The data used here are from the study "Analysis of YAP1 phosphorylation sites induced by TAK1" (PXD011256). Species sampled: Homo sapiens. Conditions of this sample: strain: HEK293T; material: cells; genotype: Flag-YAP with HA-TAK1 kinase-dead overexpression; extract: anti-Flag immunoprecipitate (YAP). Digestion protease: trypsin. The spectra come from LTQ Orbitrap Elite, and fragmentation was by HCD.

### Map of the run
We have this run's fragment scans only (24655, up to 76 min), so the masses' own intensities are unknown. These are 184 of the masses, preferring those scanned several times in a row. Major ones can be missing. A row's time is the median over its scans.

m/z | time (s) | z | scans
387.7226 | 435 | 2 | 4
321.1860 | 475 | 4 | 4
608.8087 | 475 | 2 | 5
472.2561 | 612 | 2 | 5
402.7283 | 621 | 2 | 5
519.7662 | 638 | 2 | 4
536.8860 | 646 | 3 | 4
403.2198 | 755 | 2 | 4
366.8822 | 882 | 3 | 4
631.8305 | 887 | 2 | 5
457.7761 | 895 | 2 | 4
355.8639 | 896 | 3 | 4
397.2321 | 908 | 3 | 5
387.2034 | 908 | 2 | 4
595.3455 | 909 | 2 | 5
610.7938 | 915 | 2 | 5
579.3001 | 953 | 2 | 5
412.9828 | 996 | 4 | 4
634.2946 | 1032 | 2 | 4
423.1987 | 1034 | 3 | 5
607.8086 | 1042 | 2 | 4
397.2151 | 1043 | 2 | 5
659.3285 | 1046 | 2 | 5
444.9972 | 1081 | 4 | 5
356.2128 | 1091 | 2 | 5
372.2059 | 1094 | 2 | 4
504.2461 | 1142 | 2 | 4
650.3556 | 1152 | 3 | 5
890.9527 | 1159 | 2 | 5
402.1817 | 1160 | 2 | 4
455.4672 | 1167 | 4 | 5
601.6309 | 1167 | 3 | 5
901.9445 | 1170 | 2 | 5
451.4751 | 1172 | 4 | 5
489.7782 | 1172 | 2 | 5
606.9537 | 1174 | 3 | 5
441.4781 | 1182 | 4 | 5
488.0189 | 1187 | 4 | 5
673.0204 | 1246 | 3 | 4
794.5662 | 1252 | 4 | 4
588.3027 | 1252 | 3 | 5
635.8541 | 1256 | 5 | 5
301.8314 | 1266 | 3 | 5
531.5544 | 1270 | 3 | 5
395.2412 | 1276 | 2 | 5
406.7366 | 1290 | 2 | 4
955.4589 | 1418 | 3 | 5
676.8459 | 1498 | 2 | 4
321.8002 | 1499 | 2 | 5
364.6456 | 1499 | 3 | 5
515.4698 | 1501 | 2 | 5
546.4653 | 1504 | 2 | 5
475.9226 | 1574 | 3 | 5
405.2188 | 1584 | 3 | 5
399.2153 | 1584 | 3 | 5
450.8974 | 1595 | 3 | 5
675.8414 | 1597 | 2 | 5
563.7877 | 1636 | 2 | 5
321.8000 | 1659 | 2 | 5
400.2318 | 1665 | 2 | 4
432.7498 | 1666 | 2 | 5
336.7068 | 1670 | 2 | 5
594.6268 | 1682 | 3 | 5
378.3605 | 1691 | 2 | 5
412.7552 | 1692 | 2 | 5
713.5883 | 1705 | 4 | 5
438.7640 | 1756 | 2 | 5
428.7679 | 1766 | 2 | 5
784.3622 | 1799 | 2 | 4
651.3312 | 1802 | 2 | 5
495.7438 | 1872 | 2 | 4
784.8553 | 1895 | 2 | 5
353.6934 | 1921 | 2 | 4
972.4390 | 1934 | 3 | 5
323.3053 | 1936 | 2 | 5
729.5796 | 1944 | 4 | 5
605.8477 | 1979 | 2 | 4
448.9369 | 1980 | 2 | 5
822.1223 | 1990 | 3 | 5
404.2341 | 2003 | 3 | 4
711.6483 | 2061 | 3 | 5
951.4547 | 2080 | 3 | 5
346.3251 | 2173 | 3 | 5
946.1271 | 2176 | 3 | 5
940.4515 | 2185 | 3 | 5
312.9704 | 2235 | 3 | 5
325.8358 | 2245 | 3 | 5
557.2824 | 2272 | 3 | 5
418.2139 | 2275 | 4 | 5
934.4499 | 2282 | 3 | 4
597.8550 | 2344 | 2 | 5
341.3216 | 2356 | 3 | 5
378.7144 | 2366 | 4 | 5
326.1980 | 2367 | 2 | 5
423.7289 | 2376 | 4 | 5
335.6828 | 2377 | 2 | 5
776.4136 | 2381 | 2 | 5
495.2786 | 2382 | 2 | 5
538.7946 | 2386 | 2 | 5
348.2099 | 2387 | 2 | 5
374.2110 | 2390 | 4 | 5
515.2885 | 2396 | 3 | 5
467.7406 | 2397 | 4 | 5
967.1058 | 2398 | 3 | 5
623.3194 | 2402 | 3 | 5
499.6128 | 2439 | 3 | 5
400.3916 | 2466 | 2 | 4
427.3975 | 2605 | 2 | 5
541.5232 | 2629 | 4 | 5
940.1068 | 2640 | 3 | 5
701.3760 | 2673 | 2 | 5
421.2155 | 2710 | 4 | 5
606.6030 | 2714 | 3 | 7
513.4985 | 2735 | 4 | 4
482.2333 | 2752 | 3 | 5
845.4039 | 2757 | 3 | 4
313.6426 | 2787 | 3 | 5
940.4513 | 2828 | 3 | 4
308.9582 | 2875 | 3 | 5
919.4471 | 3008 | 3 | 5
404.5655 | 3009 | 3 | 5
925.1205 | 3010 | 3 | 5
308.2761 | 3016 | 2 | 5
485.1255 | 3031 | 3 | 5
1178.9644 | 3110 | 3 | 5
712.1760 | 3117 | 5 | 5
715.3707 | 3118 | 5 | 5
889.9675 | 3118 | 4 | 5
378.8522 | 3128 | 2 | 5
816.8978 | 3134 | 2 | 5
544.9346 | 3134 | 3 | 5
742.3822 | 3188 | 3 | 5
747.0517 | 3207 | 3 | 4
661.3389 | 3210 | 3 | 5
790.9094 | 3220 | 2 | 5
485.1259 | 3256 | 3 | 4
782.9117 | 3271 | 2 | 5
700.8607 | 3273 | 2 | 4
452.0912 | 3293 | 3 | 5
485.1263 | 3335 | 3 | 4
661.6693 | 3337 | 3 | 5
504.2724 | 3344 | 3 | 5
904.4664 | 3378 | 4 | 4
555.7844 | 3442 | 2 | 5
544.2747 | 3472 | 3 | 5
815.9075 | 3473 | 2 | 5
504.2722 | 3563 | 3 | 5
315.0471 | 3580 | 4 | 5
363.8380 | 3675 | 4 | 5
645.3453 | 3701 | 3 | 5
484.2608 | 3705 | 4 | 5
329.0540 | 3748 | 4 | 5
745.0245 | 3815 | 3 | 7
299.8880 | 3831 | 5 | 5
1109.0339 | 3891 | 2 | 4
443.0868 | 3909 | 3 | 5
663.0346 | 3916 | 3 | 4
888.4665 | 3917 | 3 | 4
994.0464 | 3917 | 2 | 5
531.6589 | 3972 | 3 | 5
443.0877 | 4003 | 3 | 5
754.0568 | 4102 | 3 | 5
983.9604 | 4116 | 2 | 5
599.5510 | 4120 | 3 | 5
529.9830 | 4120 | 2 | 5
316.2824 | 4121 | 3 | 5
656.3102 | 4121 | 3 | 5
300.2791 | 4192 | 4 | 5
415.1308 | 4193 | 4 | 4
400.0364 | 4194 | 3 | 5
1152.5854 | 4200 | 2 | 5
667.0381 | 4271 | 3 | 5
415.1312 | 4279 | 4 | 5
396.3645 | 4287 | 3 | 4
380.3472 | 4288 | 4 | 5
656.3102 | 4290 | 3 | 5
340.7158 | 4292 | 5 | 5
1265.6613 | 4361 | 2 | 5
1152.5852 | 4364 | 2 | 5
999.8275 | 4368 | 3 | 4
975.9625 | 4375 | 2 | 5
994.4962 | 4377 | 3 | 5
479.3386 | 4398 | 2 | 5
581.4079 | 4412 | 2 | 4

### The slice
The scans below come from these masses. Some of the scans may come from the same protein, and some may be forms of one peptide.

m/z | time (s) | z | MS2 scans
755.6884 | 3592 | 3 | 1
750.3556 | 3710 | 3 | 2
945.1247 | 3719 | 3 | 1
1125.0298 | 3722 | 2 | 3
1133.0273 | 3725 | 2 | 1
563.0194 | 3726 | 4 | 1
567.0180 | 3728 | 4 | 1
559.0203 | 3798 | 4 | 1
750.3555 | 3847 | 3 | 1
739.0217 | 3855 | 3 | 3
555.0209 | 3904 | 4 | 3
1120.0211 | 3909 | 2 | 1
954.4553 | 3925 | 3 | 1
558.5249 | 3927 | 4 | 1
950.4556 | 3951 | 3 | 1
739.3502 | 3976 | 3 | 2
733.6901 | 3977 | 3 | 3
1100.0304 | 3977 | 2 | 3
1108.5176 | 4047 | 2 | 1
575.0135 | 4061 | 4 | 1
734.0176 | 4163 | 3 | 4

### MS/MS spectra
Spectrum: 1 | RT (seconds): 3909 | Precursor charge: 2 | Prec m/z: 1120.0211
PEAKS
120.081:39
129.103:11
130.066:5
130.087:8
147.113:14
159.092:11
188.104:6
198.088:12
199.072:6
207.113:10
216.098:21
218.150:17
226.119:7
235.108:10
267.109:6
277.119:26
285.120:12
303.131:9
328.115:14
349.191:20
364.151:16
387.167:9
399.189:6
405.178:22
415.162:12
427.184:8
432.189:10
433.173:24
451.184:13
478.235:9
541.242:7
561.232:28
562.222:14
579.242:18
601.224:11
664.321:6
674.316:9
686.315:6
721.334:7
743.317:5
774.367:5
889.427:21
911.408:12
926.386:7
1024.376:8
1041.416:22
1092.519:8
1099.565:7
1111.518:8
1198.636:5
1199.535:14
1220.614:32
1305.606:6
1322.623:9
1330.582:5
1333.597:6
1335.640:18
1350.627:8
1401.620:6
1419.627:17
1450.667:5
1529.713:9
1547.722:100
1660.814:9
Peaks accounted for:
* 120.081 = imm F
* 129.103 = y1-H2O
* 130.087 = y1-NH3
* 147.113 = y1
* 159.092 = imm W
* 188.104 = a2
* 198.088 = b2-H2O
* 199.072 = b2-NH3
* 207.113 = SF-CO internal
* 216.098 = b2
* 218.150 = y2
* 226.119 = PAG internal
* 235.108 = SF internal
* 277.119 = FE internal
* 285.120 = b3-H2O
* 303.131 = b3
* 349.191 = y3
* 364.151 = SFE internal
* 432.189 = b4-H2O
* 433.173 = b4-NH3
* 451.184 = SSFE internal
* 478.235 = y4
* 541.242 = PAGWE internal
* 561.232 = b5-H2O
* 562.222 = b5-NH3
* 579.242 = b5
* 664.321 = y5
* 674.316 = b6-H2O
* 721.334 = y6
* 774.367 = y14(2+)
* 889.427 = y8
* 926.386 = b8
* 1041.416 = b9
* 1099.565 = y10
* 1111.518 = prec-NH3(2+)
* 1198.636 = y11
* 1322.623 = a12
* 1333.597 = b12-NH3
* 1350.627 = b12
* 1450.667 = y13
* 1529.713 = y14-H2O
* 1547.722 = y14
* 1660.814 = y15
Peptide call: QSSFEIPDDVPLPAGWEMAK + a sodium ion in place of a proton (+21.982 Da) (site open) (highly likely, 90%)

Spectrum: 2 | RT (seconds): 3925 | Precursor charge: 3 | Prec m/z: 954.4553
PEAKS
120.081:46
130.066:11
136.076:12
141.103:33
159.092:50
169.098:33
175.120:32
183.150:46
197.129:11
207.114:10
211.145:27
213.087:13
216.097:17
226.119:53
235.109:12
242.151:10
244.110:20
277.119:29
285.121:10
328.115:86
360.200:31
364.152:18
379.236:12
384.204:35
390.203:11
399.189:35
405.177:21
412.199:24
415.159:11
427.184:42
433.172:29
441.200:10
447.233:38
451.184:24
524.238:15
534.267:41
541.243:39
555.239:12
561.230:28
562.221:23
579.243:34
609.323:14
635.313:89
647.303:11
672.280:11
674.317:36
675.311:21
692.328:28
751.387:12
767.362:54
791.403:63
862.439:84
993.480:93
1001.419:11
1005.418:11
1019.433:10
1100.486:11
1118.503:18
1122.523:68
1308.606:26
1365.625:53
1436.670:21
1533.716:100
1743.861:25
Peaks accounted for:
* 120.081 = imm F
* 141.103 = PA-CO internal
* 159.092 = imm W
* 169.098 = PA internal
* 175.120 = y1
* 183.150 = IP-CO internal
* 197.129 = VP internal
* 207.114 = SF-CO internal
* 211.145 = IP internal
* 213.087 = PD internal
* 216.097 = b2
* 226.119 = PAG internal
* 235.109 = SF internal
* 244.110 = GW internal
* 277.119 = FE internal
* 285.121 = b3-H2O
* 328.115 = PDD internal
* 360.200 = y3
* 364.152 = SFE internal
* 379.236 = PLPA internal
* 390.203 = FEI internal
* 412.199 = PAGW internal
* 427.184 = PDDV internal
* 433.172 = b4-NH3
* 441.200 = IPDD internal
* 447.233 = y4
* 451.184 = SSFE internal
* 524.238 = PDDVP internal
* 534.267 = y5
* 541.243 = PAGWE internal
* 561.230 = b5-H2O
* 562.221 = b5-NH3
* 579.243 = b5
* 635.313 = y6
* 672.280 = PAGWEM internal
* 674.317 = b6-H2O
* 692.328 = b6
* 767.362 = y14(2+)
* 791.403 = y7
* 862.439 = y8
* 993.480 = y9
* 1001.419 = b9-H2O
* 1019.433 = b9
* 1100.486 = b10-H2O
* 1118.503 = b10
* 1122.523 = y10
* 1308.606 = y11
* 1365.625 = y12
* 1436.670 = y13
* 1533.716 = y14
* 1743.861 = y16
Peptide call: QSSFEIPDDVPLPAGWEMAK[Formyl]TSSGQR (highly likely, 90%)

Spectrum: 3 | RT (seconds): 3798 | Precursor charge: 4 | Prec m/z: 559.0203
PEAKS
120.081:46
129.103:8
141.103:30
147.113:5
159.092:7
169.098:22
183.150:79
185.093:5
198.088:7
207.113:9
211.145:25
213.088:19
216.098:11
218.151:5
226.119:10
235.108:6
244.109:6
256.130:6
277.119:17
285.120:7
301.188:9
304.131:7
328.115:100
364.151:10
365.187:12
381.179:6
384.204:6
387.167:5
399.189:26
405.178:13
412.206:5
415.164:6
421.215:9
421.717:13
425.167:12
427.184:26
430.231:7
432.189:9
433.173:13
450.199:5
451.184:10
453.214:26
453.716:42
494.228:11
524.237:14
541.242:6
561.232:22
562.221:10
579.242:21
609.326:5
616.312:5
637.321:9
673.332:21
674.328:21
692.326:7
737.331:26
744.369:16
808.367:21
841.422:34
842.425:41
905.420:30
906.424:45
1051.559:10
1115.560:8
Compared with scan 1, this peptide measures about 5.98 Da lighter. Shared peaks include scan 1's b2, b5, y1 and y2.
Peaks accounted for:
* 120.081 = imm F
* 129.103 = y1-H2O
* 147.113 = y1
* 159.092 = imm W
* 198.088 = b2-H2O
* 216.098 = b2
* 218.151 = y2
* 226.119 = PAG internal
* 285.120 = b3-H2O
* 301.188 = y3-CH4SO
* 328.115 = PDD internal
* 364.151 = SFE internal
* 365.187 = y3
* 421.215 = y8-CH4SO(2+)
* 427.184 = PDDV internal
* 430.231 = y4-CH4SO
* 432.189 = b4-H2O
* 433.173 = b4-NH3
* 450.199 = b4
* 451.184 = SSFE internal
* 453.214 = y8(2+)
* 494.228 = y4
* 524.237 = PDDVP internal
* 541.242 = PAGWE internal
* 561.232 = b5-H2O
* 562.221 = b5-NH3
* 579.242 = b5
* 616.312 = y5-CH4SO
* 637.321 = PDDVPL internal
* 673.332 = y6-CH4SO
* 692.326 = b6
* 737.331 = y6
* 744.369 = y7-CH4SO
* 808.367 = y7
* 841.422 = y8-CH4SO
* 905.420 = y8
* 1051.559 = y10-CH4SO
* 1115.560 = y10
Peptide call: QSSFEIPDDVPLPAGWEM[Oxidation]AK (almost certain, 99%)

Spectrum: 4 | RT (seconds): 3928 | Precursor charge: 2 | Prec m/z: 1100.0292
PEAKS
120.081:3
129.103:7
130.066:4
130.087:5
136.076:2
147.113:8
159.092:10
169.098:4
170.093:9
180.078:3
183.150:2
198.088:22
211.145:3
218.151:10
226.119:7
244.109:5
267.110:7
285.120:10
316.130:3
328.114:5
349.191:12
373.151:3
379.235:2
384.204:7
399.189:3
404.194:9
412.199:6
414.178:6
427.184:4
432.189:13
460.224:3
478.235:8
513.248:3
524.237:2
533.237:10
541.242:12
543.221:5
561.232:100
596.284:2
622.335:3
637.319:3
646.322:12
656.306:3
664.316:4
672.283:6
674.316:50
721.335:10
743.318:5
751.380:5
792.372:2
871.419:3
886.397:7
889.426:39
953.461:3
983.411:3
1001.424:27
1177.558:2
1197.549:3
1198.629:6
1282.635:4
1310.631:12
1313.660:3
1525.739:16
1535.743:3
Compared with scan 1, the neutral mass is about 39.98 Da lighter. Recurring here: that scan's y1, y2, y3, y4, y5, y6, y8 and y11. Shifted by that mass: that scan's b8 to 886.397, b9 to 1001.424, b12 to 1310.631.
Peaks accounted for:
* 120.081 = imm F
* 129.103 = y1-H2O
* 130.087 = y1-NH3
* 147.113 = y1
* 159.092 = imm W
* 169.098 = PA internal
* 170.093 = a2
* 180.078 = b2-H2O
* 183.150 = IP-CO internal
* 198.088 = b2
* 211.145 = IP internal
* 218.151 = y2
* 226.119 = PAG internal
* 244.109 = GW internal
* 267.110 = b3-H2O
* 285.120 = b3
* 316.130 = WE internal
* 328.114 = PDD internal
* 349.191 = y3
* 373.151 = GWE internal
* 379.235 = PLPA internal
* 404.194 = a4
* 412.199 = PAGW internal
* 414.178 = b4-H2O
* 427.184 = PDDV internal
* 432.189 = b4
* 460.224 = y4-H2O
* 478.235 = y4
* 524.237 = PDDVP internal
* 533.237 = a5
* 541.242 = PAGWE internal
* 543.221 = b5-H2O
* 561.232 = b5
* 622.335 = PLPAGW internal
* 637.319 = PDDVPL internal
* 646.322 = a6
* 656.306 = b6-H2O
* 664.316 = y5
* 672.283 = PAGWEM internal
* 674.316 = b6
* 721.335 = y6
* 792.372 = y7
* 871.419 = y8-H2O
* 886.397 = b8
* 889.426 = y8
* 983.411 = b9-H2O
* 1001.424 = b9
* 1197.549 = b11
* 1198.629 = y11
* 1282.635 = a12
* 1310.631 = b12
* 1313.660 = y12
* 1525.739 = y14
* 1535.743 = b15
Peptide call: QS[Dehydrated]SFEIPDDVPLPAGWEMAK (more likely than not, 70%); QSS[Dehydrated]FEIPDDVPLPAGWEMAK (less likely, 10%); S[Dehydrated]QSFEIPDDVPLPAGWEMAK (less likely, 5%)

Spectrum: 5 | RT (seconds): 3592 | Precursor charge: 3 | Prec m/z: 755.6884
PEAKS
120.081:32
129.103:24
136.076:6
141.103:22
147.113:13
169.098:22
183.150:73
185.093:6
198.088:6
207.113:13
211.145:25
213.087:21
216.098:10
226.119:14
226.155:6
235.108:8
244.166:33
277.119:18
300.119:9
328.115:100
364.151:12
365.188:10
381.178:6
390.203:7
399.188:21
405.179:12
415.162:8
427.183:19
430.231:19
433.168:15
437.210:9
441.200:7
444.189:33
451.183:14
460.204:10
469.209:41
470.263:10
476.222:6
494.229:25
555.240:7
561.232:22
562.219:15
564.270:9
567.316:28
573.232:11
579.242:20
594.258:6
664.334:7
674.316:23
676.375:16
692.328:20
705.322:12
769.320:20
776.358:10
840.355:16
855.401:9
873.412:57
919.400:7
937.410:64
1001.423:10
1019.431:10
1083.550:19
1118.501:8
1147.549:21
Compared with scan 3, the neutral mass is about 31.99 Da heavier. Shared peaks include scan 3's b2, b5, b6, y1, y3 and y4. Shifted by that mass, divided by the ion's charge: that scan's y6 to 769.320, y7 to 840.355, y8 to 937.410, y8(2+) to 469.209, y10 to 1147.549.
Peaks accounted for:
* 120.081 = imm F
* 129.103 = y1-H2O
* 147.113 = y1
* 198.088 = b2-H2O
* 216.098 = b2
* 226.119 = PAG internal
* 328.115 = PDD internal
* 364.151 = SFE internal
* 365.188 = y3
* 390.203 = FEI internal
* 427.183 = PDDV internal
* 430.231 = y4-CH4SO
* 433.168 = b4-NH3
* 437.210 = y8-CH4SO(2+)
* 441.200 = IPDD internal
* 444.189 = PAGW[Dioxidation] internal
* 451.183 = SSFE internal
* 460.204 = y8-H2O(2+)
* 469.209 = y8(2+)
* 476.222 = y4-H2O
* 494.229 = y4
* 561.232 = b5-H2O
* 562.219 = b5-NH3
* 573.232 = PAGW[Dioxidation]E internal
* 579.242 = b5
* 664.334 = a6
* 674.316 = b6-H2O
* 692.328 = b6
* 705.322 = y6-CH4SO
* 769.320 = y6
* 776.358 = y7-CH4SO
* 840.355 = y7
* 873.412 = y8-CH4SO
* 919.400 = y8-H2O
* 937.410 = y8
* 1001.423 = b9-H2O
* 1019.431 = b9
* 1083.550 = y10-CH4SO
* 1118.501 = b10
* 1147.549 = y10
Peptide call: QSSFEIPDDVPLPAGW[Dioxidation]EM[Oxidation]AK (highly likely, 90%)

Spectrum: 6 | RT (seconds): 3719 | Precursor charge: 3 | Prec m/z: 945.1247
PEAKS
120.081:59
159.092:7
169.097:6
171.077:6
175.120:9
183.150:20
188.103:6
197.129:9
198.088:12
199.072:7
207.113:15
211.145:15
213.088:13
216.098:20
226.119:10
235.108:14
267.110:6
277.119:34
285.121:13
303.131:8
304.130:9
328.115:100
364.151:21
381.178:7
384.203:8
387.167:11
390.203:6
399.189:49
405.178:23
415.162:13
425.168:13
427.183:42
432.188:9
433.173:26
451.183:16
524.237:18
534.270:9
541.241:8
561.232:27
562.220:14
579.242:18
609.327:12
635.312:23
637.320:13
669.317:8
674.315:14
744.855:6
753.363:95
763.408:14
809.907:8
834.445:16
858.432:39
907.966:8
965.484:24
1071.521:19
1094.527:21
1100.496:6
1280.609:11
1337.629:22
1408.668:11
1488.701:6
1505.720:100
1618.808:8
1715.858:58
Compared with scan 2, the neutral mass is about 27.99 Da lighter. Shared peaks include that scan's b2, b5, y1 and y6. Moved by the same mass: that scan's y7 to 763.408, y8 to 834.445, y9 to 965.484, y10 to 1094.527, y11 to 1280.609.
Peaks accounted for:
* 120.081 = imm F
* 159.092 = imm W
* 169.097 = PA internal
* 175.120 = y1
* 183.150 = IP-CO internal
* 188.103 = a2
* 197.129 = VP internal
* 198.088 = b2-H2O
* 199.072 = b2-NH3
* 207.113 = SF-CO internal
* 211.145 = IP internal
* 213.088 = PD internal
* 216.098 = b2
* 226.119 = PAG internal
* 235.108 = SF internal
* 277.119 = FE internal
* 285.121 = b3-H2O
* 303.131 = b3
* 328.115 = PDD internal
* 364.151 = SFE internal
* 390.203 = FEI internal
* 427.183 = PDDV internal
* 432.188 = b4-H2O
* 433.173 = b4-NH3
* 451.183 = SSFE internal
* 524.237 = PDDVP internal
* 541.241 = PAGWE internal
* 561.232 = b5-H2O
* 562.220 = b5-NH3
* 579.242 = b5
* 635.312 = y6
* 637.320 = PDDVPL internal
* 669.317 = y12(2+)
* 674.315 = b6-H2O
* 744.855 = y14-NH3(2+)
* 753.363 = y14(2+)
* 763.408 = y7
* 809.907 = y15(2+)
* 834.445 = y8
* 858.432 = y16(2+)
* 907.966 = y17(2+)
* 965.484 = y9
* 1071.521 = y20(2+)
* 1094.527 = y10
* 1100.496 = b10-H2O
* 1280.609 = y11
* 1337.629 = y12
* 1408.668 = y13
* 1488.701 = y14-NH3
* 1505.720 = y14
* 1618.808 = y15
* 1715.858 = y16
Peptide call: QSSFEIPDDVPLPAGWEMAKTSSGQR (almost certain, 99%)

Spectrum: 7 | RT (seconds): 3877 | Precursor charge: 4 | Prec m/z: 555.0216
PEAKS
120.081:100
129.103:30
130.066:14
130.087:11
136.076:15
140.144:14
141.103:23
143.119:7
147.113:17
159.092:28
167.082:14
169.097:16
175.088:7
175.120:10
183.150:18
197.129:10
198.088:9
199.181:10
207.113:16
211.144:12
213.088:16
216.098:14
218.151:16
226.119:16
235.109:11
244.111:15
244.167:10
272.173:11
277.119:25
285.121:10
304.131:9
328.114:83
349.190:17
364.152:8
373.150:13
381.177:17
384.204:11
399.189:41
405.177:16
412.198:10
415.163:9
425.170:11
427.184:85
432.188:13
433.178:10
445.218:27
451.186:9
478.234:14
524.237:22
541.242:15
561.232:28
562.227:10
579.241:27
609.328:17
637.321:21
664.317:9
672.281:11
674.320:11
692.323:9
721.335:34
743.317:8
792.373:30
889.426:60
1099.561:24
Relative to scan 3, this peptide measures about 15.99 Da lighter. Shared peaks include that scan's b2, b5, b6, y1 and y2. Moved by the same mass: that scan's y3 to 349.190, y4 to 478.234, y6 to 721.335, y7 to 792.373, y8 to 889.426.
Peaks accounted for:
* 120.081 = imm F
* 129.103 = y1-H2O
* 130.087 = y1-NH3
* 141.103 = PA-CO internal
* 147.113 = y1
* 159.092 = imm W
* 169.097 = PA internal
* 183.150 = IP-CO internal
* 197.129 = VP internal
* 198.088 = b2-H2O
* 207.113 = SF-CO internal
* 211.144 = IP internal
* 213.088 = PD internal
* 216.098 = b2
* 218.151 = y2
* 226.119 = PAG internal
* 235.109 = SF internal
* 244.111 = GW internal
* 277.119 = FE internal
* 285.121 = b3-H2O
* 328.114 = PDD internal
* 349.190 = y3
* 364.152 = SFE internal
* 373.150 = GWE internal
* 412.198 = PAGW internal
* 427.184 = PDDV internal
* 432.188 = b4-H2O
* 433.178 = b4-NH3
* 445.218 = y8(2+)
* 451.186 = SSFE internal
* 478.234 = y4
* 524.237 = PDDVP internal
* 541.242 = PAGWE internal
* 561.232 = b5-H2O
* 579.241 = b5
* 637.321 = PDDVPL internal
* 664.317 = y5
* 672.281 = PAGWEM internal
* 674.320 = b6-H2O
* 692.323 = b6
* 721.335 = y6
* 792.373 = y7
* 889.426 = y8
* 1099.561 = y10
Peptide call: QSSFEIPDDVPLPAGWEMAK (almost certain, 99%)

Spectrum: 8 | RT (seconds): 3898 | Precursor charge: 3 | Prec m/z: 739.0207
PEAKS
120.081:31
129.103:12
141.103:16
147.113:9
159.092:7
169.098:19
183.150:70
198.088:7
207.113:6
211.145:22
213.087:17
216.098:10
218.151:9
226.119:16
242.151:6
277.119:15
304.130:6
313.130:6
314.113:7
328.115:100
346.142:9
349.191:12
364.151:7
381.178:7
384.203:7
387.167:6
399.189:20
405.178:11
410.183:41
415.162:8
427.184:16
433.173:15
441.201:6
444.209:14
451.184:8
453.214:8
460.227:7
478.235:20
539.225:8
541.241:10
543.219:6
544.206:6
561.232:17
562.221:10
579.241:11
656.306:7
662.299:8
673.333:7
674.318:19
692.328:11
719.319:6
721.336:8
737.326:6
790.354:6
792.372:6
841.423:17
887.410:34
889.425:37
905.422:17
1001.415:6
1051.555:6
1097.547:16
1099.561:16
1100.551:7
Peaks accounted for: none
Peptide call: unidentified

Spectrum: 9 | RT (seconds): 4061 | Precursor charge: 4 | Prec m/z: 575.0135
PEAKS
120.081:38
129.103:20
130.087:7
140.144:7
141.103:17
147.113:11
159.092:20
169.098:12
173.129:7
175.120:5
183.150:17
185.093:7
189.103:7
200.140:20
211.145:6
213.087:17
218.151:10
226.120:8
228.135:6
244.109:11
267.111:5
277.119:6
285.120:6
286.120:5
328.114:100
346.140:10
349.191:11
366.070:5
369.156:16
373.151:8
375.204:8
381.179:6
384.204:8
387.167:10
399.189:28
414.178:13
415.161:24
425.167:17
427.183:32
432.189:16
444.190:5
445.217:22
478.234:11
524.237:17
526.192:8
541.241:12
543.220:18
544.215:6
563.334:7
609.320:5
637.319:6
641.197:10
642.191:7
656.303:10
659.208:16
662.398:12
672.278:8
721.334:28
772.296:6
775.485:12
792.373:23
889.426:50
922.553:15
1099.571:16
Relative to scan 7, this peptide measures about 79.97 Da heavier. Shared peaks include scan 7's y2, y3, y4, y6, y7, y8, y8(2+) and y10. Moved by the same mass: that scan's b5 to 659.208, b6 to 772.296.
Peaks accounted for:
* 120.081 = imm F
* 129.103 = y1-H2O
* 130.087 = y1-NH3
* 147.113 = y1
* 159.092 = imm W
* 200.140 = y2-H2O
* 218.151 = y2
* 226.120 = PAG internal
* 285.120 = b3-H3PO4
* 328.114 = PDD internal
* 349.191 = y3
* 366.070 = b3-NH3
* 373.151 = GWE internal
* 427.183 = PDDV internal
* 432.189 = b4-H3PO4
* 444.190 = AGWE internal
* 445.217 = y8(2+)
* 478.234 = y4
* 524.237 = PDDVP internal
* 541.241 = PAGWE internal
* 637.319 = PDDVPL internal
* 641.197 = b5-H2O
* 659.208 = b5
* 721.334 = y6
* 772.296 = b6
* 792.373 = y7
* 889.426 = y8
* 1099.571 = y10
Peptide call: QS[Phospho]SFEIPDDVPLPAGWEMAK (more likely than not, 65%); QSS[Phospho]FEIPDDVPLPAGWEMAK (less likely, 35%)

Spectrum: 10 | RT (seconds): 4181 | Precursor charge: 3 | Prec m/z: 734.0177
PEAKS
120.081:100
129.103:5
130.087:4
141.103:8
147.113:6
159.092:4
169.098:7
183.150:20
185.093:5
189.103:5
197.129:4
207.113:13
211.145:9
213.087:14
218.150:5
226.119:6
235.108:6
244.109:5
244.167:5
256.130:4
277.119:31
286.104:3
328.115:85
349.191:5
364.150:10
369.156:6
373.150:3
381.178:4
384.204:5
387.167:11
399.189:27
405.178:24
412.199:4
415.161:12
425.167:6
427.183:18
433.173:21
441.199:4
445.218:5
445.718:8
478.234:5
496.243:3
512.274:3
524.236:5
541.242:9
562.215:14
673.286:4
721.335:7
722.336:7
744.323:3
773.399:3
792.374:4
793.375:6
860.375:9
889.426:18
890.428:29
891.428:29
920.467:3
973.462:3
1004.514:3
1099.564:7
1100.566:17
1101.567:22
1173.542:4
Relative to scan 7, the neutral mass is about 17.03 Da lighter. Shared peaks include that scan's y2, y3, y4, y6, y7, y8, y8(2+) and y10. Shifted by that mass: scan 7's b5 to 562.215.
Peaks accounted for:
* 120.081 = imm F
* 129.103 = y1-H2O
* 130.087 = y1-NH3
* 147.113 = y1
* 159.092 = imm W
* 218.150 = y2
* 226.119 = PAG internal
* 286.104 = b3
* 328.115 = PDD internal
* 349.191 = y3
* 364.150 = SFE internal
* 373.150 = GWE internal
* 405.178 = a4
* 412.199 = PAGW internal
* 415.161 = b4-H2O
* 427.183 = PDDV internal
* 433.173 = b4
* 441.199 = IPDD internal
* 445.218 = y8(2+)
* 478.234 = y4
* 524.236 = PDDVP internal
* 541.242 = PAGWE internal
* 562.215 = b5
* 721.335 = y6
* 792.374 = y7
* 889.426 = y8
* 1099.564 = y10
Peptide call: [Gln->pyro-Glu]-QSSFEIPDDVPLPAGWEMAK (almost certain, 99%)

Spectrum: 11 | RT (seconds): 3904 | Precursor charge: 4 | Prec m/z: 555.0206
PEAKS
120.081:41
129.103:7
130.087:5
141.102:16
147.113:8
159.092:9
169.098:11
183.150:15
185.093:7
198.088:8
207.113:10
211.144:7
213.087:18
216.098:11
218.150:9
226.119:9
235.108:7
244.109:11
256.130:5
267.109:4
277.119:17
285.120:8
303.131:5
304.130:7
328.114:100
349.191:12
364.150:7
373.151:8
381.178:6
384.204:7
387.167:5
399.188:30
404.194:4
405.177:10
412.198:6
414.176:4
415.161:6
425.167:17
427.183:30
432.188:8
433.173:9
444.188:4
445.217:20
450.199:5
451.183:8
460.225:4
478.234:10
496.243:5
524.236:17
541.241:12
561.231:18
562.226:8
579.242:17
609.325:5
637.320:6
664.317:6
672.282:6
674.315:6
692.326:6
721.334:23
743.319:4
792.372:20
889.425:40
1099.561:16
Same precursor as scan 7 and at about the same time. Recurring here: scan 7's y3, y4, y5, y6, y7, y8, y8(2+) and y10.
Peaks accounted for:
* 120.081 = imm F
* 129.103 = y1-H2O
* 130.087 = y1-NH3
* 141.102 = PA-CO internal
* 147.113 = y1
* 159.092 = imm W
* 169.098 = PA internal
* 183.150 = IP-CO internal
* 185.093 = PD-CO internal
* 198.088 = b2-H2O
* 207.113 = SF-CO internal
* 211.144 = IP internal
* 213.087 = PD internal
* 216.098 = b2
* 218.150 = y2
* 226.119 = PAG internal
* 235.108 = SF internal
* 244.109 = GW internal
* 277.119 = FE internal
* 285.120 = b3-H2O
* 303.131 = b3
* 328.114 = PDD internal
* 349.191 = y3
* 364.150 = SFE internal
* 373.151 = GWE internal
* 412.198 = PAGW internal
* 427.183 = PDDV internal
* 432.188 = b4-H2O
* 433.173 = b4-NH3
* 444.188 = AGWE internal
* 445.217 = y8(2+)
* 450.199 = b4
* 451.183 = SSFE internal
* 460.225 = y4-H2O
* 478.234 = y4
* 524.236 = PDDVP internal
* 541.241 = PAGWE internal
* 561.231 = b5-H2O
* 579.242 = b5
* 637.320 = PDDVPL internal
* 664.317 = y5
* 672.282 = PAGWEM internal
* 674.315 = b6-H2O
* 692.326 = b6
* 721.334 = y6
* 792.372 = y7
* 889.425 = y8
* 1099.561 = y10
Peptide call: QSSFEIPDDVPLPAGWEMAK (almost certain, 99%)

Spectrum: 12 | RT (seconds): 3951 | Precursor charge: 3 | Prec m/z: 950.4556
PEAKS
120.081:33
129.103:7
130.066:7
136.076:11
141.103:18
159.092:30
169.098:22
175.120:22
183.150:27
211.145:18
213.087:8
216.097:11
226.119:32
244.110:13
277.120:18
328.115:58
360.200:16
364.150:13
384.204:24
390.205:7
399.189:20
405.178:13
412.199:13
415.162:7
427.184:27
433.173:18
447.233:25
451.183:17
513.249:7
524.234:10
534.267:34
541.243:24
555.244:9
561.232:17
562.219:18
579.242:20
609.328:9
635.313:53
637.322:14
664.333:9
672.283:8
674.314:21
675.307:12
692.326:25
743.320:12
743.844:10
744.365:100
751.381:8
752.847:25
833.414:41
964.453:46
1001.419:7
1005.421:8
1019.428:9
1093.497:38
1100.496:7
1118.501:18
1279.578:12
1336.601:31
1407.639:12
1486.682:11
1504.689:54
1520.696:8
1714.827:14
Compared with scan 6, this peptide measures about 15.99 Da heavier. The peaks in common include scan 6's b2, b5, y1 and y6.
Peaks accounted for:
* 120.081 = imm F
* 141.103 = PA-CO internal
* 159.092 = imm W
* 169.098 = PA internal
* 175.120 = y1
* 183.150 = IP-CO internal
* 211.145 = IP internal
* 213.087 = PD internal
* 216.097 = b2
* 226.119 = PAG internal
* 244.110 = GW internal
* 277.120 = FE internal
* 328.115 = PDD internal
* 360.200 = y3
* 364.150 = SFE internal
* 390.205 = FEI internal
* 412.199 = PAGW internal
* 427.184 = PDDV internal
* 433.173 = b4-NH3
* 447.233 = y4
* 451.183 = SSFE internal
* 524.234 = PDDVP internal
* 534.267 = y5
* 541.243 = PAGWE internal
* 561.232 = b5-H2O
* 562.219 = b5-NH3
* 579.242 = b5
* 635.313 = y6
* 637.322 = PDDVPL internal
* 664.333 = a6
* 674.314 = b6-H2O
* 675.307 = b6-NH3
* 692.326 = b6
* 752.847 = y14-NH3(2+)
* 964.453 = y9-NH3
* 1001.419 = b9-H2O
* 1019.428 = b9
* 1093.497 = y10-NH3
* 1100.496 = b10-H2O
* 1118.501 = b10
* 1279.578 = y11-NH3
* 1336.601 = y12-NH3
* 1407.639 = y13-NH3
* 1504.689 = y14-NH3
* 1714.827 = y16-NH3
Peptide call: QSSFEIPDDVPLPAGWEM[Oxidation]AKTSSGQR (highly likely, 90%)

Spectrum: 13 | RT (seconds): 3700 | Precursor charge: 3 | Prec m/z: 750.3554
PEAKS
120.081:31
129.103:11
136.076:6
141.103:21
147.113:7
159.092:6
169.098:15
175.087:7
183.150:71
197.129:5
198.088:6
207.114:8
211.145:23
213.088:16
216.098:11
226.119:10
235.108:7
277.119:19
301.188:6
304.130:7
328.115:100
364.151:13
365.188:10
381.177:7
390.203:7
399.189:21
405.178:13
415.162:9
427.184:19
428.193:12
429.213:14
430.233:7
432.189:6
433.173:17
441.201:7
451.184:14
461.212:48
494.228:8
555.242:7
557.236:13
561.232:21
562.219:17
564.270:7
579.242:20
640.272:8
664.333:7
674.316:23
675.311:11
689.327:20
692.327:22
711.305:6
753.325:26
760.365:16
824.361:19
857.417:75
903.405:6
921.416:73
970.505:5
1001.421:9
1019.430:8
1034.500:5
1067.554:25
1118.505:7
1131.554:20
Relative to scan 3, this peptide measures about 15.99 Da heavier. Recurring here: that scan's b2, b5, b6, y1, y3 and y4. Moved by the same mass, divided by the ion's charge: scan 3's y6 to 753.325, y7 to 824.361, y8 to 921.416, y8(2+) to 461.212, y10 to 1131.554.
Peaks accounted for:
* 120.081 = imm F
* 129.103 = y1-H2O
* 141.103 = PA-CO internal
* 147.113 = y1
* 159.092 = imm W
* 169.098 = PA internal
* 183.150 = IP-CO internal
* 197.129 = VP internal
* 198.088 = b2-H2O
* 207.114 = SF-CO internal
* 211.145 = IP internal
* 213.088 = PD internal
* 216.098 = b2
* 226.119 = PAG internal
* 235.108 = SF internal
* 277.119 = FE internal
* 301.188 = y3-CH4SO
* 328.115 = PDD internal
* 364.151 = SFE internal
* 365.188 = y3
* 390.203 = FEI internal
* 427.184 = PDDV internal
* 428.193 = PAGW[Oxidation] internal
* 429.213 = y8-CH4SO(2+)
* 430.233 = y4-CH4SO
* 432.189 = b4-H2O
* 433.173 = b4-NH3
* 441.201 = IPDD internal
* 451.184 = SSFE internal
* 461.212 = y8(2+)
* 494.228 = y4
* 557.236 = PAGW[Oxidation]E internal
* 561.232 = b5-H2O
* 562.219 = b5-NH3
* 579.242 = b5
* 664.333 = a6
* 674.316 = b6-H2O
* 689.327 = y6-CH4SO
* 692.327 = b6
* 753.325 = y6
* 760.365 = y7-CH4SO
* 824.361 = y7
* 857.417 = y8-CH4SO
* 903.405 = y8-H2O
* 921.416 = y8
* 970.505 = y9-CH4SO
* 1001.421 = b9-H2O
* 1019.430 = b9
* 1034.500 = y9
* 1067.554 = y10-CH4SO
* 1118.505 = b10
* 1131.554 = y10
Peptide call: QSSFEIPDDVPLPAGW[Oxidation]EM[Oxidation]AK (more likely than not, 75%); another sequence or form (less likely, 25%)

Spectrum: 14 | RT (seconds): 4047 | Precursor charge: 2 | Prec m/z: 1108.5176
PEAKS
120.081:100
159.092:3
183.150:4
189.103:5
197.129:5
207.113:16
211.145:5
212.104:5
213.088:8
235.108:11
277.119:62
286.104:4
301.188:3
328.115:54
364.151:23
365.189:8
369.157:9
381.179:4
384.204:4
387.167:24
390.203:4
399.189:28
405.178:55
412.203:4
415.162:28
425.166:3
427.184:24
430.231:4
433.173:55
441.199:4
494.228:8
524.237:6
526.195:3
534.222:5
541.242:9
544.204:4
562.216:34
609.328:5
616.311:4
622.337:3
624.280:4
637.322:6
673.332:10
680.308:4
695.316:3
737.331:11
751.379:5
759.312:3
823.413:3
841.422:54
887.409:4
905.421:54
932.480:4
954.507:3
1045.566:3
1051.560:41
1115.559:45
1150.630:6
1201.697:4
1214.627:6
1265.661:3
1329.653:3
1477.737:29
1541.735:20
Compared with scan 10, this peptide measures about 15.99 Da heavier. The peaks in common include scan 10's b3, b4 and b5. Shifted by that mass: that scan's y3 to 365.189, y4 to 494.228, y6 to 737.331, y8 to 905.421, y10 to 1115.559.
Peaks accounted for:
* 120.081 = imm F
* 159.092 = imm W
* 286.104 = b3
* 301.188 = y3-CH4SO
* 328.115 = PDD internal
* 364.151 = SFE internal
* 365.189 = y3
* 390.203 = FEI internal
* 405.178 = a4
* 415.162 = b4-H2O
* 427.184 = PDDV internal
* 430.231 = y4-CH4SO
* 433.173 = b4
* 441.199 = IPDD internal
* 494.228 = y4
* 524.237 = PDDVP internal
* 534.222 = a5
* 541.242 = PAGWE internal
* 544.204 = b5-H2O
* 562.216 = b5
* 616.311 = y5-CH4SO
* 622.337 = PLPAGW internal
* 637.322 = PDDVPL internal
* 673.332 = y6-CH4SO
* 680.308 = y5
* 737.331 = y6
* 841.422 = y8-CH4SO
* 887.409 = y8-H2O
* 905.421 = y8
* 954.507 = y9-CH4SO
* 1051.560 = y10-CH4SO
* 1115.559 = y10
* 1150.630 = y11-CH4SO
* 1214.627 = y11
* 1265.661 = y12-CH4SO
* 1329.653 = y12
* 1477.737 = y14-CH4SO
* 1541.735 = y14
Peptide call: [Gln->pyro-Glu]-QSSFEIPDDVPLPAGWEM[Oxidation]AK (almost certain, 99%)

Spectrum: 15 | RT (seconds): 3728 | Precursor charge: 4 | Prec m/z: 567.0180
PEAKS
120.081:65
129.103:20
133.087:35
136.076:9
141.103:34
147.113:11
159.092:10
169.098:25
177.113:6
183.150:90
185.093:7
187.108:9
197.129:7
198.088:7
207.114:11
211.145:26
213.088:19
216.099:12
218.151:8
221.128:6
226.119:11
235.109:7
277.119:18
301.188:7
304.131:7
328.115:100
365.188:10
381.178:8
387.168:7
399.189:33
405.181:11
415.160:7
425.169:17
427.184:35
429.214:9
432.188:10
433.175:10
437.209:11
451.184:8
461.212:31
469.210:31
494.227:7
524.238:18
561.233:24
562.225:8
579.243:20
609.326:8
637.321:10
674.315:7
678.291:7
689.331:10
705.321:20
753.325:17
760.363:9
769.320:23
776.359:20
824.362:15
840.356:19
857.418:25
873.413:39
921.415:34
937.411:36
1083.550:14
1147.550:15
The same neutral mass as scan 5, at another charge, but 2 min later. Recurring here: scan 5's y1, y3, y4, y6, y7, y8, y8(2+) and y10.
Peaks accounted for:
* 120.081 = imm F
* 129.103 = y1-H2O
* 147.113 = y1
* 159.092 = imm W
* 198.088 = b2-H2O
* 216.099 = b2
* 218.151 = y2
* 226.119 = PAG internal
* 301.188 = y3-CH4SO
* 328.115 = PDD internal
* 365.188 = y3
* 427.184 = PDDV internal
* 432.188 = b4-H2O
* 433.175 = b4-NH3
* 437.209 = y8-CH4SO(2+)
* 451.184 = SSFE internal
* 469.210 = y8(2+)
* 494.227 = y4
* 524.238 = PDDVP internal
* 561.233 = b5-H2O
* 579.243 = b5
* 637.321 = PDDVPL internal
* 674.315 = b6-H2O
* 705.321 = y6-CH4SO
* 769.320 = y6
* 776.359 = y7-CH4SO
* 840.356 = y7
* 873.413 = y8-CH4SO
* 937.411 = y8
* 1083.550 = y10-CH4SO
* 1147.550 = y10
Peptide call: QSSFEIPDDVPLPAGW[Dioxidation]EM[Oxidation]AK (highly likely, 90%)

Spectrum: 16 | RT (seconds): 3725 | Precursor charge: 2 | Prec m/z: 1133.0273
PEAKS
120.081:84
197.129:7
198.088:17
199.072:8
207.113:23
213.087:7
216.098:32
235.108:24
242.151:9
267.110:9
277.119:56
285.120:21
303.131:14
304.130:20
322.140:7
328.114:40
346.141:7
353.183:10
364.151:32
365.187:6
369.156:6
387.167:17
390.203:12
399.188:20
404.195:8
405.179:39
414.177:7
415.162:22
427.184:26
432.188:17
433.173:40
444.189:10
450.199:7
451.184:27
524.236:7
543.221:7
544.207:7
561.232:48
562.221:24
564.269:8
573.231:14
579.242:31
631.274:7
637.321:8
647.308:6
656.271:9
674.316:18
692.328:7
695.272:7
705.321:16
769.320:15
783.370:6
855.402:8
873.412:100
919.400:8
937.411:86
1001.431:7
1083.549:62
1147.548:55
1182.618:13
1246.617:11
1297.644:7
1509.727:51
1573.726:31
The same neutral mass as scan 15, at another charge and at about the same time. The peaks in common include scan 15's b2, b5, y3, y6, y8 and y10.
Peaks accounted for:
* 120.081 = imm F
* 197.129 = VP internal
* 198.088 = b2-H2O
* 199.072 = b2-NH3
* 207.113 = SF-CO internal
* 213.087 = PD internal
* 216.098 = b2
* 235.108 = SF internal
* 277.119 = FE internal
* 285.120 = b3-H2O
* 303.131 = b3
* 304.130 = SSF-H2O internal
* 322.140 = SSF internal
* 328.114 = PDD internal
* 346.141 = SFE-H2O internal
* 364.151 = SFE internal
* 365.187 = y3
* 390.203 = FEI internal
* 427.184 = PDDV internal
* 432.188 = b4-H2O
* 433.173 = b4-NH3
* 444.189 = PAGW[Dioxidation] internal
* 450.199 = b4
* 451.184 = SSFE internal
* 524.236 = PDDVP internal
* 561.232 = b5-H2O
* 562.221 = b5-NH3
* 573.231 = PAGW[Dioxidation]E internal
* 579.242 = b5
* 637.321 = PDDVPL internal
* 674.316 = b6-H2O
* 692.328 = b6
* 695.272 = y5-NH3
* 705.321 = y6-CH4SO
* 769.320 = y6
* 873.412 = y8-CH4SO
* 919.400 = y8-H2O
* 937.411 = y8
* 1001.431 = b9-H2O
* 1083.549 = y10-CH4SO
* 1147.548 = y10
* 1182.618 = y11-CH4SO
* 1246.617 = y11
* 1297.644 = y12-CH4SO
* 1509.727 = y14-CH4SO
* 1573.726 = y14
Peptide call: QSSFEIPDDVPLPAGW[Dioxidation]EM[Oxidation]AK (highly likely, 85%); another sequence or form (less likely, 15%)

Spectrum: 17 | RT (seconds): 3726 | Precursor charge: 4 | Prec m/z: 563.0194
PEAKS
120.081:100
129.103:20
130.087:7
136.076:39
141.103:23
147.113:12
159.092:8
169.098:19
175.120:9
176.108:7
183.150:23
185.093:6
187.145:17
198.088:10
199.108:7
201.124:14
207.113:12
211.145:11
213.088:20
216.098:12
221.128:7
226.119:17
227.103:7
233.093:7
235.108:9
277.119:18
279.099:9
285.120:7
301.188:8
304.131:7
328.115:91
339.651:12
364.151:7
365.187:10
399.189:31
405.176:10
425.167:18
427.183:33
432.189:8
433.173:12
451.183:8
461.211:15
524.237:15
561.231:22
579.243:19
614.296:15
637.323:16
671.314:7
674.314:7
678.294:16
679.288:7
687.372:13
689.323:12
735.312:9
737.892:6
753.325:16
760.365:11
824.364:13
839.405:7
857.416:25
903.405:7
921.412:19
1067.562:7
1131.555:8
Peaks accounted for:
* 120.081 = imm F
* 129.103 = y1-H2O
* 130.087 = y1-NH3
* 147.113 = y1
* 159.092 = imm W
* 198.088 = b2-H2O
* 201.124 = y2-NH3
* 216.098 = b2
* 226.119 = PAG internal
* 285.120 = b3-H2O
* 301.188 = y3-CH4SO
* 328.115 = PDD internal
* 339.651 = y5-H2O(2+)
* 364.151 = SFE internal
* 365.187 = y3
* 427.183 = PDDV internal
* 432.189 = b4-H2O
* 433.173 = b4-NH3
* 451.183 = SSFE internal
* 461.211 = y8(2+)
* 524.237 = PDDVP internal
* 561.231 = b5-H2O
* 579.243 = b5
* 637.323 = PDDVPL internal
* 674.314 = b6-H2O
* 678.294 = y5-H2O
* 689.323 = y6-CH4SO
* 735.312 = y6-H2O
* 753.325 = y6
* 760.365 = y7-CH4SO
* 824.364 = y7
* 857.416 = y8-CH4SO
* 903.405 = y8-H2O
* 921.412 = y8
* 1067.562 = y10-CH4SO
* 1131.555 = y10
Peptide call: QSSFEIPDDVPLPAGW[Oxidation]EM[Oxidation]AK (about even, 40%); another sequence or form (about even, 60%)

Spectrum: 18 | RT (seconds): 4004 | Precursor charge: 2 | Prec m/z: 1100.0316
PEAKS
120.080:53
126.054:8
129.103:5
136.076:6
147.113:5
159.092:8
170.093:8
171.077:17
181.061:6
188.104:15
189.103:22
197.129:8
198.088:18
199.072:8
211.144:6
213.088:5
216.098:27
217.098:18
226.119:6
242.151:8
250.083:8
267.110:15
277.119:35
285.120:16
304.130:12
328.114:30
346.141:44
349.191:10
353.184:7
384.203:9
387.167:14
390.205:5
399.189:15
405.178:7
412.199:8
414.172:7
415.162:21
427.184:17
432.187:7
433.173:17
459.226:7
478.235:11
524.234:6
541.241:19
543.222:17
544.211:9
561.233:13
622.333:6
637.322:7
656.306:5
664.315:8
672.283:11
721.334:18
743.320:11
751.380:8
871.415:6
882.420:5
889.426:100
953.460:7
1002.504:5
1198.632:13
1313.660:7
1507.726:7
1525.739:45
Against scan 11, this peptide measures about 18.00 Da lighter. Recurring here: that scan's b2, y1, y3, y4, y5, y6 and y8. Moved by the same mass: scan 11's b3 to 285.120, b4 to 432.187, b5 to 561.233.
Peaks accounted for:
* 120.080 = imm F
* 129.103 = y1-H2O
* 147.113 = y1
* 159.092 = imm W
* 188.104 = a2
* 189.103 = S[Dehydrated]F-CO internal
* 197.129 = VP internal
* 198.088 = b2-H2O
* 199.072 = b2-NH3
* 211.144 = IP internal
* 213.088 = PD internal
* 216.098 = b2
* 217.098 = S[Dehydrated]F internal
* 226.119 = PAG internal
* 267.110 = b3-H2O
* 277.119 = FE internal
* 285.120 = b3
* 304.130 = SS[Dehydrated]F internal
* 328.114 = PDD internal
* 346.141 = S[Dehydrated]FE internal
* 349.191 = y3
* 390.205 = FEI internal
* 412.199 = PAGW internal
* 415.162 = b4-NH3
* 427.184 = PDDV internal
* 432.187 = b4
* 433.173 = SS[Dehydrated]FE internal
* 459.226 = S[Dehydrated]FEI internal
* 478.235 = y4
* 524.234 = PDDVP internal
* 541.241 = PAGWE internal
* 543.222 = b5-H2O
* 561.233 = b5
* 622.333 = PLPAGW internal
* 637.322 = PDDVPL internal
* 656.306 = b6-H2O
* 664.315 = y5
* 672.283 = PAGWEM internal
* 721.334 = y6
* 871.415 = y8-H2O
* 889.426 = y8
* 1002.504 = y9
* 1198.632 = y11
* 1313.660 = y12
* 1507.726 = y14-H2O
* 1525.739 = y14
Peptide call: QSS[Dehydrated]FEIPDDVPLPAGWEMAK (more likely than not, 80%); QS[Dehydrated]SFEIPDDVPLPAGWEMAK (less likely, 5%)

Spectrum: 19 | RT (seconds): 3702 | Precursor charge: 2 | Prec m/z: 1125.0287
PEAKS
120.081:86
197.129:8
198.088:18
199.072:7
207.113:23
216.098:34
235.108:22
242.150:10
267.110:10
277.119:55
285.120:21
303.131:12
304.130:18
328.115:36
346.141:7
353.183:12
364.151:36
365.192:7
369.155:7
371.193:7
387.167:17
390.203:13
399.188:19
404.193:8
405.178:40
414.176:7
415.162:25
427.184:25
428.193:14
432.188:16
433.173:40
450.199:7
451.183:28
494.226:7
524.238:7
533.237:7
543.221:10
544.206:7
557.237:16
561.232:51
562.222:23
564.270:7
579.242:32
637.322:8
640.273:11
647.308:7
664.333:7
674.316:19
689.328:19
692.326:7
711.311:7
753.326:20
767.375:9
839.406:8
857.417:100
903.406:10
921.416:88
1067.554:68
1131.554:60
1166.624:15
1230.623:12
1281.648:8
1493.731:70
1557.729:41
Relative to scan 3, the neutral mass is about 15.99 Da heavier. Recurring here: scan 3's b2, b4, b5, b6 and y4. Shifted by that mass: that scan's y6 to 753.326, y8 to 921.416, y10 to 1131.554.
Peaks accounted for:
* 120.081 = imm F
* 197.129 = VP internal
* 198.088 = b2-H2O
* 199.072 = b2-NH3
* 207.113 = SF-CO internal
* 216.098 = b2
* 235.108 = SF internal
* 277.119 = FE internal
* 285.120 = b3-H2O
* 303.131 = b3
* 328.115 = PDD internal
* 346.141 = SFE-H2O internal
* 364.151 = SFE internal
* 390.203 = FEI internal
* 427.184 = PDDV internal
* 428.193 = PAGW[Oxidation] internal
* 432.188 = b4-H2O
* 433.173 = b4-NH3
* 450.199 = b4
* 451.183 = SSFE internal
* 494.226 = y4
* 524.238 = PDDVP internal
* 557.237 = PAGW[Oxidation]E internal
* 561.232 = b5-H2O
* 562.222 = b5-NH3
* 579.242 = b5
* 637.322 = PDDVPL internal
* 664.333 = a6
* 674.316 = b6-H2O
* 689.328 = y6-CH4SO
* 692.326 = b6
* 753.326 = y6
* 857.417 = y8-CH4SO
* 903.406 = y8-H2O
* 921.416 = y8
* 1067.554 = y10-CH4SO
* 1131.554 = y10
* 1166.624 = y11-CH4SO
* 1230.623 = y11
* 1281.648 = y12-CH4SO
* 1493.731 = y14-CH4SO
* 1557.729 = y14
Peptide call: QSSFEIPDDVPLPAGW[Oxidation]EM[Oxidation]AK (more likely than not, 75%); another sequence or form (less likely, 25%)

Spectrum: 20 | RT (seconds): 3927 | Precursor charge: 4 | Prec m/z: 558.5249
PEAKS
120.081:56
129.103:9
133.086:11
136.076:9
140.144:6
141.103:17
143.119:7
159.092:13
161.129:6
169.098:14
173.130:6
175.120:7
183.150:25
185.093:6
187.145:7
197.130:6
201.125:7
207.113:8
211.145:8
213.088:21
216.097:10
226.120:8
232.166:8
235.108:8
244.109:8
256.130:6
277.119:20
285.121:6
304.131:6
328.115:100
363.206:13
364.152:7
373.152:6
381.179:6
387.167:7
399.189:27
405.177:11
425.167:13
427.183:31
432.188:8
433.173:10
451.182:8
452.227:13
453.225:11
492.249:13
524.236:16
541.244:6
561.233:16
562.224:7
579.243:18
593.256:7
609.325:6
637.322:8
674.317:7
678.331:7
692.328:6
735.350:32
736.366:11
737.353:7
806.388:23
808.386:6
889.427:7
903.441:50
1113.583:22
Peaks accounted for: none
Peptide call: none found

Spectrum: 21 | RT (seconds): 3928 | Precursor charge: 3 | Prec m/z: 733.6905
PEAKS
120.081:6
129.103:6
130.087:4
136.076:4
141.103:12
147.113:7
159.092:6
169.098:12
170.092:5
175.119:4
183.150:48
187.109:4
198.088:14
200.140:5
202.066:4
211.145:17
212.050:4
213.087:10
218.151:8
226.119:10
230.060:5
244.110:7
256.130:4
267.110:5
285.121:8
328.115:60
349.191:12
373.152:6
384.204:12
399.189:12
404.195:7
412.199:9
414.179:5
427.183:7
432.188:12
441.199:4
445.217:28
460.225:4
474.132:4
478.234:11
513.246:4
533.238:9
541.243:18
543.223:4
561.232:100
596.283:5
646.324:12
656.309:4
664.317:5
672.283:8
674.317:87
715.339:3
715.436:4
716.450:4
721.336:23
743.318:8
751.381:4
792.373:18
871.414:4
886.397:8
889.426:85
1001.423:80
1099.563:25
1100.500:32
Peaks accounted for:
* 120.081 = imm F
* 129.103 = y1-H2O
* 130.087 = y1-NH3
* 141.103 = PA-CO internal
* 147.113 = y1
* 159.092 = imm W
* 169.098 = PA internal
* 183.150 = IP-CO internal
* 198.088 = b2-H2O
* 200.140 = y2-H2O
* 211.145 = IP internal
* 213.087 = PD internal
* 218.151 = y2
* 226.119 = PAG internal
* 244.110 = GW internal
* 267.110 = b3-H2O
* 285.121 = b3
* 328.115 = PDD internal
* 349.191 = y3
* 373.152 = GWE internal
* 404.195 = a4
* 412.199 = PAGW internal
* 414.179 = b4-H2O
* 427.183 = PDDV internal
* 432.188 = b4
* 441.199 = IPDD internal
* 445.217 = y8(2+)
* 460.225 = y4-H2O
* 478.234 = y4
* 533.238 = a5
* 541.243 = PAGWE internal
* 543.223 = b5-H2O
* 561.232 = b5
* 646.324 = a6
* 656.309 = b6-H2O
* 664.317 = y5
* 672.283 = PAGWEM internal
* 674.317 = b6
* 721.336 = y6
* 792.373 = y7
* 871.414 = y8-H2O
* 886.397 = b8
* 889.426 = y8
* 1001.423 = b9
* 1099.563 = y10
* 1100.500 = b10
Peptide call: QSS[Dehydrated]FEIPDDVPLPAGWEMAK (about even, 45%); QS[Dehydrated]SFEIPDDVPLPAGWEMAK (about even, 40%); another sequence or form (less likely, 15%)

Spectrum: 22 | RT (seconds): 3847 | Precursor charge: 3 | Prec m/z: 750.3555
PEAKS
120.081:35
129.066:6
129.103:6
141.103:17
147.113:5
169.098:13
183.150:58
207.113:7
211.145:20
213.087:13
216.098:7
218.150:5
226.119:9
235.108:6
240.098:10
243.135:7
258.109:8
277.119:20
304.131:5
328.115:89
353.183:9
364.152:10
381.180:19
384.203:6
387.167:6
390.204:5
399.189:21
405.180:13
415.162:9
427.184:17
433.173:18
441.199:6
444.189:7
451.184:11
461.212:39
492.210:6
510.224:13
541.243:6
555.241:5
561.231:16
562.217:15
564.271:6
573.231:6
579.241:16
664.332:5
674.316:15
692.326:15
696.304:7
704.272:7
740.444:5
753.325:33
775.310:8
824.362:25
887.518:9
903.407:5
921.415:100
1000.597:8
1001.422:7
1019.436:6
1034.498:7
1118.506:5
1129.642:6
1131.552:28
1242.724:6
Compared with scan 16, this peptide measures about 16.00 Da lighter. Shared peaks include scan 16's b2, b5 and b6. Shifted by that mass: that scan's y6 to 753.325, y8 to 921.415, y10 to 1131.552.
Peaks accounted for:
* 120.081 = imm F
* 129.066 = AG internal
* 129.103 = y1-H2O
* 141.103 = PA-CO internal
* 147.113 = y1
* 169.098 = PA internal
* 183.150 = IP-CO internal
* 207.113 = SF-CO internal
* 211.145 = IP internal
* 213.087 = PD internal
* 216.098 = b2
* 218.150 = y2
* 226.119 = PAG internal
* 235.108 = SF internal
* 243.135 = EI internal
* 277.119 = FE internal
* 328.115 = PDD internal
* 364.152 = y3-NH3
* 381.180 = y3
* 390.204 = FEI internal
* 427.184 = PDDV internal
* 433.173 = b4-NH3
* 441.199 = IPDD internal
* 444.189 = AGWE internal
* 451.184 = SSFE internal
* 461.212 = y8(2+)
* 492.210 = y4-H2O
* 510.224 = y4
* 541.243 = PAGWE internal
* 561.231 = b5-H2O
* 562.217 = b5-NH3
* 579.241 = b5
* 664.332 = a6
* 674.316 = b6-H2O
* 692.326 = b6
* 696.304 = y5
* 704.272 = PAGWEM[Dioxidation] internal
* 753.325 = y6
* 824.362 = y7
* 903.407 = y8-H2O
* 921.415 = y8
* 1001.422 = b9-H2O
* 1019.436 = b9
* 1034.498 = y9
* 1118.506 = b10
* 1131.552 = y10
Peptide call: QSSFEIPDDVPLPAGWEM[Dioxidation]AK (highly likely, 90%)

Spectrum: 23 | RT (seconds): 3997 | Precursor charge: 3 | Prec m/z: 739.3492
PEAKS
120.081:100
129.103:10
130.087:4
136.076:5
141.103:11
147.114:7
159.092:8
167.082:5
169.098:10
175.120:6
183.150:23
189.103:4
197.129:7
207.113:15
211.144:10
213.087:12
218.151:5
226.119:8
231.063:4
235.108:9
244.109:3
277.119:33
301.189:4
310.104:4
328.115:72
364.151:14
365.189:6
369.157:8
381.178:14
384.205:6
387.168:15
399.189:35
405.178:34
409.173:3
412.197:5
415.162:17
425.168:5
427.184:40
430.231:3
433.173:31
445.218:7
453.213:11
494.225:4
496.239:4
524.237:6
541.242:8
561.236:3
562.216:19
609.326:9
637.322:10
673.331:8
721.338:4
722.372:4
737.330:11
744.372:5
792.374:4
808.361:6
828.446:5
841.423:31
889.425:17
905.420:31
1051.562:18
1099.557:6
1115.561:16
Same neutral mass as scan 14, at another charge. Recurring here: scan 14's b4, b5, y3, y4, y6, y8 and y10.
Peaks accounted for:
* 120.081 = imm F
* 129.103 = y1-H2O
* 130.087 = y1-NH3
* 147.114 = y1
* 159.092 = imm W
* 218.151 = y2
* 226.119 = PAG internal
* 301.189 = y3-CH4SO
* 328.115 = PDD internal
* 364.151 = SFE internal
* 365.189 = y3
* 405.178 = a4
* 412.197 = PAGW internal
* 415.162 = b4-H2O
* 427.184 = PDDV internal
* 430.231 = y4-CH4SO
* 433.173 = b4
* 453.213 = y8(2+)
* 494.225 = y4
* 524.237 = PDDVP internal
* 541.242 = PAGWE internal
* 562.216 = b5
* 637.322 = PDDVPL internal
* 673.331 = y6-CH4SO
* 737.330 = y6
* 744.372 = y7-CH4SO
* 808.361 = y7
* 841.423 = y8-CH4SO
* 905.420 = y8
* 1051.562 = y10-CH4SO
* 1115.561 = y10
Peptide call: [Gln->pyro-Glu]-QSSFEIPDDVPLPAGWEM[Oxidation]AK (almost certain, 99%)

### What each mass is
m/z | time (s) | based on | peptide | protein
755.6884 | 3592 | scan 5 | QSSFEIPDDVPLPAGW[Dioxidation]EM[Oxidation]AK | YAP1
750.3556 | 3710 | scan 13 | QSSFEIPDDVPLPAGW[Oxidation]EM[Oxidation]AK (uncertain) | YAP1, if the peptide is right
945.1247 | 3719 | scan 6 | QSSFEIPDDVPLPAGWEMAKTSSGQR | YAP1
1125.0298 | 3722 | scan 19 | QSSFEIPDDVPLPAGW[Oxidation]EM[Oxidation]AK (uncertain) | YAP1, if the peptide is right
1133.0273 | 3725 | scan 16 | QSSFEIPDDVPLPAGW[Dioxidation]EM[Oxidation]AK | YAP1
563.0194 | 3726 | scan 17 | QSSFEIPDDVPLPAGW[Oxidation]EM[Oxidation]AK (only a guess) | YAP1, if the peptide is right
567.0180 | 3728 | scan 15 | QSSFEIPDDVPLPAGW[Dioxidation]EM[Oxidation]AK | YAP1
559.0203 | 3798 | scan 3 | QSSFEIPDDVPLPAGWEM[Oxidation]AK | YAP1
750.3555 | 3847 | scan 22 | QSSFEIPDDVPLPAGWEM[Dioxidation]AK | YAP1
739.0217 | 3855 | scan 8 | no label | -
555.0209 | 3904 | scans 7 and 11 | QSSFEIPDDVPLPAGWEMAK | YAP1
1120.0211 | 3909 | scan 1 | QSSFEIPDDVPLPAGWEMAK, carrying a sodium ion in place of a proton (+21.982 Da) at an undetermined site | YAP1
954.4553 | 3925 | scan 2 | QSSFEIPDDVPLPAGWEMAK[Formyl]TSSGQR | YAP1
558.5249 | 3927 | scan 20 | no label | -
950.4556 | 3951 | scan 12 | QSSFEIPDDVPLPAGWEM[Oxidation]AKTSSGQR | YAP1
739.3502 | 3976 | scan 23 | [Gln->pyro-Glu]-QSSFEIPDDVPLPAGWEM[Oxidation]AK | YAP1
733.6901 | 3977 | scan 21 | QSS[Dehydrated]FEIPDDVPLPAGWEMAK (site uncertain) | YAP1
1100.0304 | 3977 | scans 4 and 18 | QSS[Dehydrated]FEIPDDVPLPAGWEMAK (site uncertain) | YAP1
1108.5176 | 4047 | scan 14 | [Gln->pyro-Glu]-QSSFEIPDDVPLPAGWEM[Oxidation]AK | YAP1
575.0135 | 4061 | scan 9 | QS[Phospho]SFEIPDDVPLPAGWEMAK (site uncertain) | YAP1
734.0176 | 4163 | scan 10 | [Gln->pyro-Glu]-QSSFEIPDDVPLPAGWEMAK | YAP1

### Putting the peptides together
- Scans 1, 2, 3, 5, 6, 7, 9, 10, 11, 12, 14, 15, 16, 18, 21, 22 and 23: 2 peptides of Transcriptional coactivator YAP1 (YAP1, P46937). These scans cover residues 162-187 of its 504 residues. Scans 4, 13, 17 and 19 may belong here too.